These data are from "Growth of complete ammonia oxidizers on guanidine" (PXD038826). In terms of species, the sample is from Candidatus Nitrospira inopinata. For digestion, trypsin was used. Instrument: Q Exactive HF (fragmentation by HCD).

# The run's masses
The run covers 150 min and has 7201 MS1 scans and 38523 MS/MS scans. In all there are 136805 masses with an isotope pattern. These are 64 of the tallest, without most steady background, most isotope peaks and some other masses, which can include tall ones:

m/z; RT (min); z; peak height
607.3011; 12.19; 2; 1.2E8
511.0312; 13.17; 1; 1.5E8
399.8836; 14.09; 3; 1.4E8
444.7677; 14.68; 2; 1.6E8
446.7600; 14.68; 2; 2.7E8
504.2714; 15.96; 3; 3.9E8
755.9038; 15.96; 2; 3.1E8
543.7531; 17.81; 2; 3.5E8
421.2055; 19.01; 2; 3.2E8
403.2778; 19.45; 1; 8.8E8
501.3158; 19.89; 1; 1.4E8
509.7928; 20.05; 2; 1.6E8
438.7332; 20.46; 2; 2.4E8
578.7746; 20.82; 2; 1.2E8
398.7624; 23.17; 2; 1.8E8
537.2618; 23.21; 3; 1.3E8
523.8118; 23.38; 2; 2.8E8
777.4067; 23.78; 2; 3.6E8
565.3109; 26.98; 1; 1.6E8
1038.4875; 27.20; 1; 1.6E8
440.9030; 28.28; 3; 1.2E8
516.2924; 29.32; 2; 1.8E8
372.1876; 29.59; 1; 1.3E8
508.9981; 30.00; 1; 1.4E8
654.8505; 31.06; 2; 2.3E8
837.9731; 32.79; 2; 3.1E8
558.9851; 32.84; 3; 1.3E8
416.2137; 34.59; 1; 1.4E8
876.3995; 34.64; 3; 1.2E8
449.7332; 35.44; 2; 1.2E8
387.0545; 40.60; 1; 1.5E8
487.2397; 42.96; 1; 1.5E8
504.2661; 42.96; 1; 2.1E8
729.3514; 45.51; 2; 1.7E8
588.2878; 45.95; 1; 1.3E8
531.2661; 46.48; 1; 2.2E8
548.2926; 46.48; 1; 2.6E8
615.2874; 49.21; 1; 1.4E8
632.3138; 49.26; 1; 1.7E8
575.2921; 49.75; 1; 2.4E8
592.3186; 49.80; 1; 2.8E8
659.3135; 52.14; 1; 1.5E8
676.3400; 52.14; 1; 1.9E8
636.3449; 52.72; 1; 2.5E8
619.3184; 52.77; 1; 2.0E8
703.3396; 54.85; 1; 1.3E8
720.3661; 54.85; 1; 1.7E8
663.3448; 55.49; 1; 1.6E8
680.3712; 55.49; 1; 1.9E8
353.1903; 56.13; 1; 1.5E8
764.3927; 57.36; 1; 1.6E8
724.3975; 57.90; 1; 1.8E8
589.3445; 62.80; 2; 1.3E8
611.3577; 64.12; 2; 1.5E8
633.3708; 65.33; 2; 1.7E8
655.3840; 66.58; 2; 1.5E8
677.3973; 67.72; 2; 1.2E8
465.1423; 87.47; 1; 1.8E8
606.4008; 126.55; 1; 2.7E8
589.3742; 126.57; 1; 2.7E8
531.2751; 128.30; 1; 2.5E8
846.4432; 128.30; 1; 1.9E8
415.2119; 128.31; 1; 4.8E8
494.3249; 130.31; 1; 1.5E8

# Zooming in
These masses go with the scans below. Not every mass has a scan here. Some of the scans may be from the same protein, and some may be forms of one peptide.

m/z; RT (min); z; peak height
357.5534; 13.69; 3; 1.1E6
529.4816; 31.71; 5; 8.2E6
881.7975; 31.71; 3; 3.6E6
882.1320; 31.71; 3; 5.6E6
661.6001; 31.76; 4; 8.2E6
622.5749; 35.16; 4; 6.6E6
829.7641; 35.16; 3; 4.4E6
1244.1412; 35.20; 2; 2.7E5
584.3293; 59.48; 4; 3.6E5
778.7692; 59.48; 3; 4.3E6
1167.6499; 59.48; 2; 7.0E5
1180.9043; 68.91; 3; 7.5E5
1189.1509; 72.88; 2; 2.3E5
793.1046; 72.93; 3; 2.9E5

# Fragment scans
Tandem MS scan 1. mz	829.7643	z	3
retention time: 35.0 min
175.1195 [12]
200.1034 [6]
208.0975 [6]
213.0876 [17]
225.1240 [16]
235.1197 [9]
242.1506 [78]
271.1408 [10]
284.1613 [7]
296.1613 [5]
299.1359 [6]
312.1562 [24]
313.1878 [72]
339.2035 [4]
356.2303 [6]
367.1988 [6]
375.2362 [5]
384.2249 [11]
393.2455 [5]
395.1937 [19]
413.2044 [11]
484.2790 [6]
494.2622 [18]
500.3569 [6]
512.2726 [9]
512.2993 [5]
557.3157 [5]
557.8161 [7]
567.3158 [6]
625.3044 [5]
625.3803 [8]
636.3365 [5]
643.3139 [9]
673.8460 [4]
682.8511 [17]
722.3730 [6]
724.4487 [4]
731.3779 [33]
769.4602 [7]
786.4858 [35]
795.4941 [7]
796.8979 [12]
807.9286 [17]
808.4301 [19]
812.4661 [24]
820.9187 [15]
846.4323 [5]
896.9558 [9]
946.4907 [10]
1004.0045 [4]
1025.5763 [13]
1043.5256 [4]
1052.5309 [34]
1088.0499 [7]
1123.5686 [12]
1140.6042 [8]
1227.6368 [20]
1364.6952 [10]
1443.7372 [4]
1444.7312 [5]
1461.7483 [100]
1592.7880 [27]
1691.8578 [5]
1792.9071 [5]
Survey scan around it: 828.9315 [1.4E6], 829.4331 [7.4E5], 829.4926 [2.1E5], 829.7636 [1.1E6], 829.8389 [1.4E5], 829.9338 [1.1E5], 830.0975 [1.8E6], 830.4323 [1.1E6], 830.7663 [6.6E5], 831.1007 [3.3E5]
Matched peaks: 175.1195: y1; 200.1034: int QA; 213.0876: int PD; 225.1240: b2-NH3; 235.1197: int PH; 242.1506: b2; 271.1408: int QAA; 296.1613: b3-NH3; 312.1562: int PDV; 313.1878: b3; 356.2303: a4; 367.1988: b4-NH3; 375.2362: y3; 384.2249: b4; 413.2044: int PDVT; 512.2726: int PDVTV; 512.2993: y4; 625.3803: y5; 643.3139: int PDVTVM; 673.8460: y12-H2O++; 682.8511: y12++; 722.3730: y13-H2O++; 724.4487: y6; 731.3779: y13++; 796.8979: y14++; 846.4323: y15++; 896.9558: y16++; 946.4907: y17++; 1004.0045: y18++; 1025.5763: y9; 1043.5256: y19-H2O++; 1052.5309: y19++; 1088.0499: y20++; 1140.6042: y10; 1227.6368: y11; 1364.6952: y12; 1443.7372: y13-H2O; 1444.7312: y13-NH3; 1461.7483: y13; 1592.7880: y14; 1691.8578: y15; 1792.9071: y16
Sequence: LQAAPDVTVMPHSDTEAVIHTVR
Match confidence: 0.99
Other contenders: none in contention
Protein: Hemerythrin-like domain-containing protein (NITINOP_0167, A0A0S4KLA6, Candidatus Nitrospira)

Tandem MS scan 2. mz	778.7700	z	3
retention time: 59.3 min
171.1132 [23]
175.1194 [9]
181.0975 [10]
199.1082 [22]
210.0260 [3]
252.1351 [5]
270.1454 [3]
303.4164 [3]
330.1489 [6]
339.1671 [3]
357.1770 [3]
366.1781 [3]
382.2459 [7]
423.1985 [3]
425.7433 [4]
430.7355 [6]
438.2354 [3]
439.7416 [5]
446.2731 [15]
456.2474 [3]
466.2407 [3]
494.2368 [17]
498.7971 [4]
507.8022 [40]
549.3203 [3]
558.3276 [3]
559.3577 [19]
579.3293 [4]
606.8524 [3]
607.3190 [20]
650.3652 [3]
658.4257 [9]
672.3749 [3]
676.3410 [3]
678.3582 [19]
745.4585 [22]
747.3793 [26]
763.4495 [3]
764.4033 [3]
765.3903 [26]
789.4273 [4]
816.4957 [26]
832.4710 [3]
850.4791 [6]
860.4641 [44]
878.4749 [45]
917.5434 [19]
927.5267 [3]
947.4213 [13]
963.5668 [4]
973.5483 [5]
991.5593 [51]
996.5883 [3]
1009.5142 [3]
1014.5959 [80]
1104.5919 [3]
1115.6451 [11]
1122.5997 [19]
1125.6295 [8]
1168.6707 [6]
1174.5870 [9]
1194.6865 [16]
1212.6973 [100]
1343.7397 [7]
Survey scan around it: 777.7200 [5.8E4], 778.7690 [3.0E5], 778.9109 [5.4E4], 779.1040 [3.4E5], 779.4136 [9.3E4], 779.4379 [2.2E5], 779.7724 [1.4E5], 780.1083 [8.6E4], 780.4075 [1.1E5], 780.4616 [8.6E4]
Matched peaks: 171.1132: int IG; 175.1194: y1; 181.0975: int PT-H2O; 199.1082: int PT; 252.1351: int PTA-H2O; 270.1454: int PTA; 330.1489: int MPT; 357.1770: int PTAS; 366.1781: b3; 423.1985: b4; 430.7355: b9-H2O++; 439.7416: b9++; 446.2731: y4; 456.2474: int PTASV; 466.2407: a5; 494.2368: b5; 498.7971: y10-H2O++; 507.8022: y10++; 549.3203: y11-H2O++; 558.3276: y11++; 559.3577: y5; 579.3293: a6; 606.8524: y12++; 607.3190: b6; 650.3652: a7; 658.4257: y6; 672.3749: y13++; 678.3582: b7; 745.4585: y7; 747.3793: b8-H2O; 765.3903: b8; 816.4957: y8; 850.4791: a9; 860.4641: b9-H2O; 878.4749: b9; 917.5434: y9; 963.5668: a10; 973.5483: b10-H2O; 991.5593: b10; 996.5883: y10-H2O; 1014.5959: y10; 1104.5919: b11-H2O; 1115.6451: y11; 1122.5997: b11; 1194.6865: y12-H2O; 1212.6973: y12; 1343.7397: y13
Sequence: LDHGAIASLLMPTPTASVIGTLR
Match confidence: 0.99
Other contenders: none in contention
Protein: Hemerythrin-like domain-containing protein (NITINOP_0167, A0A0S4KLA6, Candidatus Nitrospira)

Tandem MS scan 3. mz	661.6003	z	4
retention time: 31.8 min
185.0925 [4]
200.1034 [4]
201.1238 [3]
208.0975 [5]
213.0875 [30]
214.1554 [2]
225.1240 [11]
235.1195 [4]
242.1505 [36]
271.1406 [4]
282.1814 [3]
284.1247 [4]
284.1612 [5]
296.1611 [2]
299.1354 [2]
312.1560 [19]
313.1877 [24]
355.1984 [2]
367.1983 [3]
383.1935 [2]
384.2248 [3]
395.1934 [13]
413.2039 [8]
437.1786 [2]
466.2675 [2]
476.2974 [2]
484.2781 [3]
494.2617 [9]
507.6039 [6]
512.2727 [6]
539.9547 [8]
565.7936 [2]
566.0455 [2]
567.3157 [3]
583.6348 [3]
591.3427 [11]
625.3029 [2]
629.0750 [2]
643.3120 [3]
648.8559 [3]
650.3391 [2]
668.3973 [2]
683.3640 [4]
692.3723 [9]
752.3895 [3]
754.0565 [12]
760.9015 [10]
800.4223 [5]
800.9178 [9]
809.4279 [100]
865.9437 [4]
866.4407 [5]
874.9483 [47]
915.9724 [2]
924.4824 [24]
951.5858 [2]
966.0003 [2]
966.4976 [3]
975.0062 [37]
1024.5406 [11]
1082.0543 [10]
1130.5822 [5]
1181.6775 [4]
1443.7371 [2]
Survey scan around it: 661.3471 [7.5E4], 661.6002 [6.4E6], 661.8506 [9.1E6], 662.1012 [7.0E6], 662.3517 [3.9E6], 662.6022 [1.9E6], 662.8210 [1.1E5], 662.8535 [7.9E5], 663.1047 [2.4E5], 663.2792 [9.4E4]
Relative to scan 1, this peptide measures about 156.10 Da heavier. Recurring here: that scan's b2, b3 and b4. Shifted by that mass, divided by the ion's charge: that scan's y4 to 668.3973 (y5 here), y9 to 1181.6775 (y10 here), y12++ to 760.9015 (y13++ here), y13++ to 809.4279 (y14++ here), y14++ to 874.9483 (y15++ here).
Matched peaks: 185.0925: int PD-CO; 200.1034: int QA; 201.1238: int VT; 213.0875: int PD; 214.1554: a2; 225.1240: b2-NH3; 235.1195: int PH; 242.1505: b2; 271.1406: int QAA; 284.1247: int APD; 296.1611: b3-NH3; 312.1560: int PDV; 313.1877: b3; 367.1983: b4-NH3; 383.1935: int APDV; 384.2248: b4; 413.2039: int PDVT; 437.1786: int PHSD; 476.2974: y8++; 507.6039: y13+++; 512.2727: int PDVTV; 539.9547: y14+++; 583.6348: y15+++; 591.3427: y10++; 643.3120: int PDVTVM; 648.8559: y11++; 650.3391: y17+++; 668.3973: y5; 683.3640: y18+++; 692.3723: y12++; 752.3895: y13-NH3++; 754.0565: y20+++; 760.9015: y13++; 800.4223: y14-H2O++; 800.9178: y14-NH3++; 809.4279: y14++; 865.9437: y15-H2O++; 866.4407: y15-NH3++; 874.9483: y15++; 915.9724: y16-NH3++; 924.4824: y16++; 951.5858: y8; 966.0003: y17-H2O++; 966.4976: y17-NH3++; 975.0062: y17++; 1024.5406: y18++; 1082.0543: y19++; 1130.5822: y20++; 1181.6775: y10
Sequence: LQAAPDVTVMPHSDTEAVIHTVRR
Match confidence: 0.99
Other contenders: none in contention
Protein: Hemerythrin-like domain-containing protein (NITINOP_0167, A0A0S4KLA6, Candidatus Nitrospira)

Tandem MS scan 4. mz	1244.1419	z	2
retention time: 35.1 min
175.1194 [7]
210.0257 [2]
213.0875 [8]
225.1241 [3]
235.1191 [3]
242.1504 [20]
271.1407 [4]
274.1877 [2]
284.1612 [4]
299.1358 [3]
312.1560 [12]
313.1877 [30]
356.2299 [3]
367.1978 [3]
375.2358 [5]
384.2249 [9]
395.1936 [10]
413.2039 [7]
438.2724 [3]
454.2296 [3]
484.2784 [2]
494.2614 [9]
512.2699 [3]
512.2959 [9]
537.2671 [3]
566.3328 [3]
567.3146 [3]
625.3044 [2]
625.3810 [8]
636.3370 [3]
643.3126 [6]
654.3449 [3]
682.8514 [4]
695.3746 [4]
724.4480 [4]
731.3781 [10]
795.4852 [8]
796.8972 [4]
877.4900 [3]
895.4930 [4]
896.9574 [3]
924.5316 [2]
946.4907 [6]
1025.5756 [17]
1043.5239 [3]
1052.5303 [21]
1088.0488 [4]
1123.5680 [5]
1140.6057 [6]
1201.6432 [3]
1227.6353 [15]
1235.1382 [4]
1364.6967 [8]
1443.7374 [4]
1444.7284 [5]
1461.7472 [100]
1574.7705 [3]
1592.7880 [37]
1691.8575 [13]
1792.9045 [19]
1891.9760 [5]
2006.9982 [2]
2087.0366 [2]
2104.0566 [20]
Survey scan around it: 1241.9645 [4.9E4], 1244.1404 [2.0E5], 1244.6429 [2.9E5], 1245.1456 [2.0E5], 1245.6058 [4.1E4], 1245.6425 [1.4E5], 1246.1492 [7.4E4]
The same neutral mass as scan 1, at another charge and at about the same time. Recurring here: that scan's y14, y14++, y15, y16, y16++, y17++, y19++ and y20++.
Matched peaks: 175.1194: y1; 213.0875: int PD; 225.1241: b2-NH3; 235.1191: int PH; 242.1504: b2; 271.1407: int QAA; 274.1877: y2; 312.1560: int PDV; 313.1877: b3; 356.2299: a4; 367.1978: b4-NH3; 375.2358: y3; 384.2249: b4; 413.2039: int PDVT; 512.2699: int PDVTV; 512.2959: y4; 625.3810: y5; 643.3126: int PDVTVM; 682.8514: y12++; 695.3746: b7; 724.4480: y6; 731.3781: y13++; 795.4852: y7; 796.8972: y14++; 895.4930: b9; 896.9574: y16++; 924.5316: y8; 946.4907: y17++; 1025.5756: y9; 1043.5239: y19-H2O++; 1052.5303: y19++; 1088.0488: y20++; 1140.6057: y10; 1227.6353: y11; 1235.1382: parent-H2O++; 1364.6967: y12; 1443.7374: y13-H2O; 1444.7284: y13-NH3; 1461.7472: y13; 1574.7705: y14-H2O; 1592.7880: y14; 1691.8575: y15; 1792.9045: y16; 1891.9760: y17; 2006.9982: y18; 2087.0366: y19-NH3; 2104.0566: y19
Sequence: LQAAPDVTVMPHSDTEAVIHTVR
Match confidence: 0.99
Other contenders: none in contention
Protein: Hemerythrin-like domain-containing protein (NITINOP_0167, A0A0S4KLA6, Candidatus Nitrospira)

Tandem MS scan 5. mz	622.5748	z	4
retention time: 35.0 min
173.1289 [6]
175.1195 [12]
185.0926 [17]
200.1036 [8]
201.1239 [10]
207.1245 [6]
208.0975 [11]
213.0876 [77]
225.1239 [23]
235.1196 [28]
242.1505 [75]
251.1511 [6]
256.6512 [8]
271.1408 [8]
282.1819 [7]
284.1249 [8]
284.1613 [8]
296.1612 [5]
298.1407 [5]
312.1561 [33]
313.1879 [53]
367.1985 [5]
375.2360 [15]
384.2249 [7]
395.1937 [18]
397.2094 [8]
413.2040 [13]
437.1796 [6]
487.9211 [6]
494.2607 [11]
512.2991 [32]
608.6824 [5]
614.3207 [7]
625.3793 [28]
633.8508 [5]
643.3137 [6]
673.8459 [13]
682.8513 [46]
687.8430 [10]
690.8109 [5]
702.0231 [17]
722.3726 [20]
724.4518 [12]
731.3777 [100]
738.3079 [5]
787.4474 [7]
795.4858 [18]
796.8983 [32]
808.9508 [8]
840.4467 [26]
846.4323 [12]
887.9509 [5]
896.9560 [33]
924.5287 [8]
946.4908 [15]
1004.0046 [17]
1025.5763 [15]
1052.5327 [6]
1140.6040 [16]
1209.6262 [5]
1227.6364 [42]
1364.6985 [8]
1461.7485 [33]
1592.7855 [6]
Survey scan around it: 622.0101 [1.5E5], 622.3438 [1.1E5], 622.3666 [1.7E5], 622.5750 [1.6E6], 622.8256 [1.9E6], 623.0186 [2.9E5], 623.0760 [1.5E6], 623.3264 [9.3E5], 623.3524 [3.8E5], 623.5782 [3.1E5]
The same neutral mass as scan 4, in a different charge state and at about the same time. Recurring here: scan 4's y12++, y13, y13++, y14, y14++, y16++, y17++ and y19++.
Matched peaks: 173.1289: int VT-CO; 175.1195: y1; 185.0926: int PD-CO; 200.1036: int QA; 201.1239: int VT; 207.1245: int PH-CO; 213.0876: int PD; 225.1239: b2-NH3; 235.1196: int PH; 242.1505: b2; 251.1511: int IH; 256.6512: y4++; 271.1408: int QAA; 284.1249: int APD; 296.1612: b3-NH3; 312.1561: int PDV; 313.1879: b3; 367.1985: b4-NH3; 375.2360: y3; 384.2249: b4; 413.2040: int PDVT; 437.1796: int PHSD; 487.9211: y13+++; 512.2991: y4; 614.3207: y11++; 625.3793: y5; 643.3137: int PDVTVM; 673.8459: y12-H2O++; 682.8513: y12++; 702.0231: y19+++; 722.3726: y13-H2O++; 724.4518: y6; 731.3777: y13++; 795.4858: y7; 796.8983: y14++; 846.4323: y15++; 887.9509: y16-H2O++; 896.9560: y16++; 924.5287: y8; 946.4908: y17++; 1004.0046: y18++; 1025.5763: y9; 1052.5327: y19++; 1140.6040: y10; 1209.6262: y11-H2O; 1227.6364: y11; 1364.6985: y12; 1461.7485: y13; 1592.7855: y14
Sequence: LQAAPDVTVMPHSDTEAVIHTVR
Match confidence: 0.99
Other contenders: none in contention
Protein: Hemerythrin-like domain-containing protein (NITINOP_0167, A0A0S4KLA6, Candidatus Nitrospira)

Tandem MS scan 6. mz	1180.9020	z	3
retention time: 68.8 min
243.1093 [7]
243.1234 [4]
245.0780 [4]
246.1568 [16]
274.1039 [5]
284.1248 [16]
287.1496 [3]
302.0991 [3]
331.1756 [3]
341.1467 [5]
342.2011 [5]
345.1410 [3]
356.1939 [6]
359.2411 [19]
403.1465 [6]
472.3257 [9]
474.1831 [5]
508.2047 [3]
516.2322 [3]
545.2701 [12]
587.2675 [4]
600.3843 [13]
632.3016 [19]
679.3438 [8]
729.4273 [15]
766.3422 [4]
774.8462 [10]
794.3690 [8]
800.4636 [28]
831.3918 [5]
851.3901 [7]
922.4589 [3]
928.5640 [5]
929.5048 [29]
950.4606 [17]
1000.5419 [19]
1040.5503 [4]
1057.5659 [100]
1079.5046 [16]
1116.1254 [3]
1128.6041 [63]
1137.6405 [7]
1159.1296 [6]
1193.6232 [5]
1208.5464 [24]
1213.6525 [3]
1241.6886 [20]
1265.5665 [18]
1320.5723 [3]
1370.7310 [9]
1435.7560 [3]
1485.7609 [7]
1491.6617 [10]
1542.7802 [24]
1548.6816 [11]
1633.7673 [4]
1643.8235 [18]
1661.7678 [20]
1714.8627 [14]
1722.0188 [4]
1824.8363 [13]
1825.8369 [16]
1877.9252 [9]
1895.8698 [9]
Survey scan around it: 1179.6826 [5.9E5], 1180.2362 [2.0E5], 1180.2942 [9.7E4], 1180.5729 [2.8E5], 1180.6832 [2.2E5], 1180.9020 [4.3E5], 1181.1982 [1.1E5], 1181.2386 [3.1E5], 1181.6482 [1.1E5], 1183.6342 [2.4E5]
Matched peaks: 245.0780: int DE; 246.1568: y2; 274.1039: int TGD; 284.1248: int EGP; 302.0991: int GDE; 341.1467: int GPEG; 342.2011: b3; 345.1410: int ATGD; 359.2411: y3; 403.1465: int TGDE; 472.3257: y4; 600.3843: y5; 679.3438: b6; 729.4273: y6; 774.8462: b15++; 794.3690: b7; 800.4636: y7; 831.3918: b16++; 851.3901: b8; 922.4589: a9; 929.5048: y8; 950.4606: b9; 1000.5419: y9; 1057.5659: y10; 1079.5046: b10; 1128.6041: y11; 1208.5464: b11; 1241.6886: y12; 1265.5665: b12; 1370.7310: y13; 1485.7609: y14; 1491.6617: b14; 1542.7802: y15; 1548.6816: b15; 1633.7673: a16; 1643.8235: y16; 1661.7678: b16; 1714.8627: y17; 1824.8363: b17; 1825.8369: b17 isotope; 1877.9252: y18; 1895.8698: b18
Sequence: DILAEHN(deam)GVEEGPEGLYATGDELAGAEAEQILAR via the M+2 peak
Match confidence: 0.90
Other contenders: none in contention
Protein: Hemerythrin-like domain-containing protein (NITINOP_0167, A0A0S4KLA6, Candidatus Nitrospira)

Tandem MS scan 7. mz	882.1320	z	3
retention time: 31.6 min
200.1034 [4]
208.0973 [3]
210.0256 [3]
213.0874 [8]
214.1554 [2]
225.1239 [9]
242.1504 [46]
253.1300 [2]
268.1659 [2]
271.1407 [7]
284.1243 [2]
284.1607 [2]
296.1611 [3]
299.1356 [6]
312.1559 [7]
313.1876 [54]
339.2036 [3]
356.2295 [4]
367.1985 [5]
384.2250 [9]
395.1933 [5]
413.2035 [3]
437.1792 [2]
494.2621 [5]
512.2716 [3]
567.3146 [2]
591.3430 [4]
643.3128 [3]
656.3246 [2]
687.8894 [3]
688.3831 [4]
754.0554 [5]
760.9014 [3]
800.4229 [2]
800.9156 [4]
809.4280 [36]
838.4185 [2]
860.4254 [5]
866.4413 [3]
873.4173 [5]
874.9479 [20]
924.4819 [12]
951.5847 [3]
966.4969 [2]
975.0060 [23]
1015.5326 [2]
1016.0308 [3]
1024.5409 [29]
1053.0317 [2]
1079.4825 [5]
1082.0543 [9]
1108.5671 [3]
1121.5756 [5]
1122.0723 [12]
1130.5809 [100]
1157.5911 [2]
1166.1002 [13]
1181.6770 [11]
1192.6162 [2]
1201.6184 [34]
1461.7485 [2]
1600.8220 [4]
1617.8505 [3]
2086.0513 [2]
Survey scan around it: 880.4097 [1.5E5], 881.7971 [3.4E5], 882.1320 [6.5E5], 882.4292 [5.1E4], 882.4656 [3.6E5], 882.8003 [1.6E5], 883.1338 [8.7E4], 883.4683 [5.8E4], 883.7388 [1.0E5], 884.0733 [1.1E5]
Matched peaks: 200.1034: int QA; 213.0874: int PD; 214.1554: a2; 225.1239: b2-NH3; 242.1504: b2; 271.1407: int QAA; 284.1243: int APD; 296.1611: b3-NH3; 312.1559: int PDV; 313.1876: b3; 356.2295: a4; 367.1985: b4-NH3; 384.2250: b4; 413.2035: int PDVT; 437.1792: int PHSD; 512.2716: int PDVTV; 591.3430: y10++; 643.3128: int PDVTVM; 760.9014: y13++; 800.4229: y14-H2O++; 800.9156: y14-NH3++; 809.4280: y14++; 866.4413: y15-NH3++; 873.4173: b17-H2O++; 874.9479: y15++; 924.4819: y16++; 951.5847: y8; 966.4969: y17-NH3++; 975.0060: y17++; 1015.5326: y18-H2O++; 1016.0308: y18-NH3++; 1024.5409: y18++; 1082.0543: y19++; 1121.5756: y20-H2O++; 1122.0723: y20-NH3++; 1130.5809: y20++; 1157.5911: y21-NH3++; 1166.1002: y21++; 1181.6770: y10; 1192.6162: y22-H2O++; 1201.6184: y22++; 1600.8220: y14-NH3; 1617.8505: y14
Sequence: LQAAPDVTVMPHSDTEAVIHTVRR via the M+1 peak
Match confidence: 0.99
Other contenders: none in contention
Protein: Hemerythrin-like domain-containing protein (NITINOP_0167, A0A0S4KLA6, Candidatus Nitrospira)

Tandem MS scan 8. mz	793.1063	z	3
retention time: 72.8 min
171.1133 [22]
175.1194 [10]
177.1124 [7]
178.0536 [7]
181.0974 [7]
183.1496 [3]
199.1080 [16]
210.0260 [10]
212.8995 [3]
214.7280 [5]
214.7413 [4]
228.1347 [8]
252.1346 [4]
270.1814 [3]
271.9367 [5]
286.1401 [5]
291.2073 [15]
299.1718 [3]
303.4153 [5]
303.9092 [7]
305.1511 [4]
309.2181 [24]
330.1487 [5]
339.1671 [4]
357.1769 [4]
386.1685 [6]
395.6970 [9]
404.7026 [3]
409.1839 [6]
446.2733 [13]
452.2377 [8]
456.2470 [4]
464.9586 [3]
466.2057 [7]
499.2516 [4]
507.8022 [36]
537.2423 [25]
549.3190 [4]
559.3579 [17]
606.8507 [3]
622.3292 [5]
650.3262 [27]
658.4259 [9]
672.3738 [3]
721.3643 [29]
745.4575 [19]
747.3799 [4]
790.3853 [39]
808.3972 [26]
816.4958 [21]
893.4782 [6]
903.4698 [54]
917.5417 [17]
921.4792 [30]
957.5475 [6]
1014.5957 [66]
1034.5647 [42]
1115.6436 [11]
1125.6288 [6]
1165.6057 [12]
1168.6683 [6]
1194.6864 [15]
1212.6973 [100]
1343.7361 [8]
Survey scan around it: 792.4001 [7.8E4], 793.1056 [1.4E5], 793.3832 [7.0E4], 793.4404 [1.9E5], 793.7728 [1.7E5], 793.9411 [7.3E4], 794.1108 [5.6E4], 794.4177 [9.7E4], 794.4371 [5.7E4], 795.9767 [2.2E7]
Against scan 2, this peptide measures about 43.01 Da heavier. Shared peaks include that scan's y9, y10, y10++, y11, y12, y12++, y13 and y13++. Moved by the same mass: that scan's b3 to 409.1839, b4 to 466.2057, b5 to 537.2423, b6 to 650.3262, b7 to 721.3643.
Matched peaks: 171.1133: int IG; 175.1194: y1; 181.0974: int PT-H2O; 199.1080: int PT; 270.1814: int VIG; 330.1487: int MPT; 357.1769: int PTAS; 395.6970: b8-H2O++; 404.7026: b8++; 409.1839: b3; 446.2733: y4; 452.2377: b9-H2O++; 456.2470: int PTASV; 466.2057: b4; 507.8022: y10++; 537.2423: b5; 549.3190: y11-H2O++; 559.3579: y5; 606.8507: y12++; 622.3292: a6; 650.3262: b6; 658.4259: y6; 672.3738: y13++; 721.3643: b7; 745.4575: y7; 790.3853: b8-H2O; 808.3972: b8; 816.4958: y8; 903.4698: b9-H2O; 917.5417: y9; 921.4792: b9; 1014.5957: y10; 1034.5647: b10; 1115.6436: y11; 1165.6057: b11; 1194.6864: y12-H2O; 1212.6973: y12; 1343.7361: y13
Sequence: (carb)-LDHGAIASLLMPTPTASVIGTLR
Match confidence: 0.85
Other contenders: none in contention
Protein: Hemerythrin-like domain-containing protein (NITINOP_0167, A0A0S4KLA6, Candidatus Nitrospira)

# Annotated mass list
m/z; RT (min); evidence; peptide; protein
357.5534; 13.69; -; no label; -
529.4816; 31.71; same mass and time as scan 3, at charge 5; LQAAPDVTVMPHSDTEAVIHTVRR; Hemerythrin-like domain-containing protein (A0A0S4KLA6)
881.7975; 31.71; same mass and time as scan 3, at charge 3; LQAAPDVTVMPHSDTEAVIHTVRR; Hemerythrin-like domain-containing protein (A0A0S4KLA6)
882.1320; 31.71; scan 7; LQAAPDVTVMPHSDTEAVIHTVRR via the M+1 peak; Hemerythrin-like domain-containing protein (A0A0S4KLA6)
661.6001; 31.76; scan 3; LQAAPDVTVMPHSDTEAVIHTVRR; Hemerythrin-like domain-containing protein (A0A0S4KLA6)
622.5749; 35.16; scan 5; LQAAPDVTVMPHSDTEAVIHTVR; Hemerythrin-like domain-containing protein (A0A0S4KLA6)
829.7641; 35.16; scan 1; LQAAPDVTVMPHSDTEAVIHTVR; Hemerythrin-like domain-containing protein (A0A0S4KLA6)
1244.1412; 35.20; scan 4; LQAAPDVTVMPHSDTEAVIHTVR; Hemerythrin-like domain-containing protein (A0A0S4KLA6)
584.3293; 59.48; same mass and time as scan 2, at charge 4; LDHGAIASLLMPTPTASVIGTLR; Hemerythrin-like domain-containing protein (A0A0S4KLA6)
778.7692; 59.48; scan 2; LDHGAIASLLMPTPTASVIGTLR; Hemerythrin-like domain-containing protein (A0A0S4KLA6)
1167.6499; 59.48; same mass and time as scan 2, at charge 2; LDHGAIASLLMPTPTASVIGTLR; Hemerythrin-like domain-containing protein (A0A0S4KLA6)
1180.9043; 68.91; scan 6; DILAEHN(deam)GVEEGPEGLYATGDELAGAEAEQILAR via the M+2 peak; Hemerythrin-like domain-containing protein (A0A0S4KLA6)
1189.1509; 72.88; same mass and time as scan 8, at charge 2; (carb)-LDHGAIASLLMPTPTASVIGTLR; Hemerythrin-like domain-containing protein (A0A0S4KLA6)
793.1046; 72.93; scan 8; (carb)-LDHGAIASLLMPTPTASVIGTLR; Hemerythrin-like domain-containing protein (A0A0S4KLA6)

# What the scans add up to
- Scans 1, 2, 3, 4, 5, 6, 7 and 8: 4 peptides of Hemerythrin-like domain-containing protein (NITINOP_0167, A0A0S4KLA6, Candidatus Nitrospira). These scans cover residues 81-161 of its 172 residues.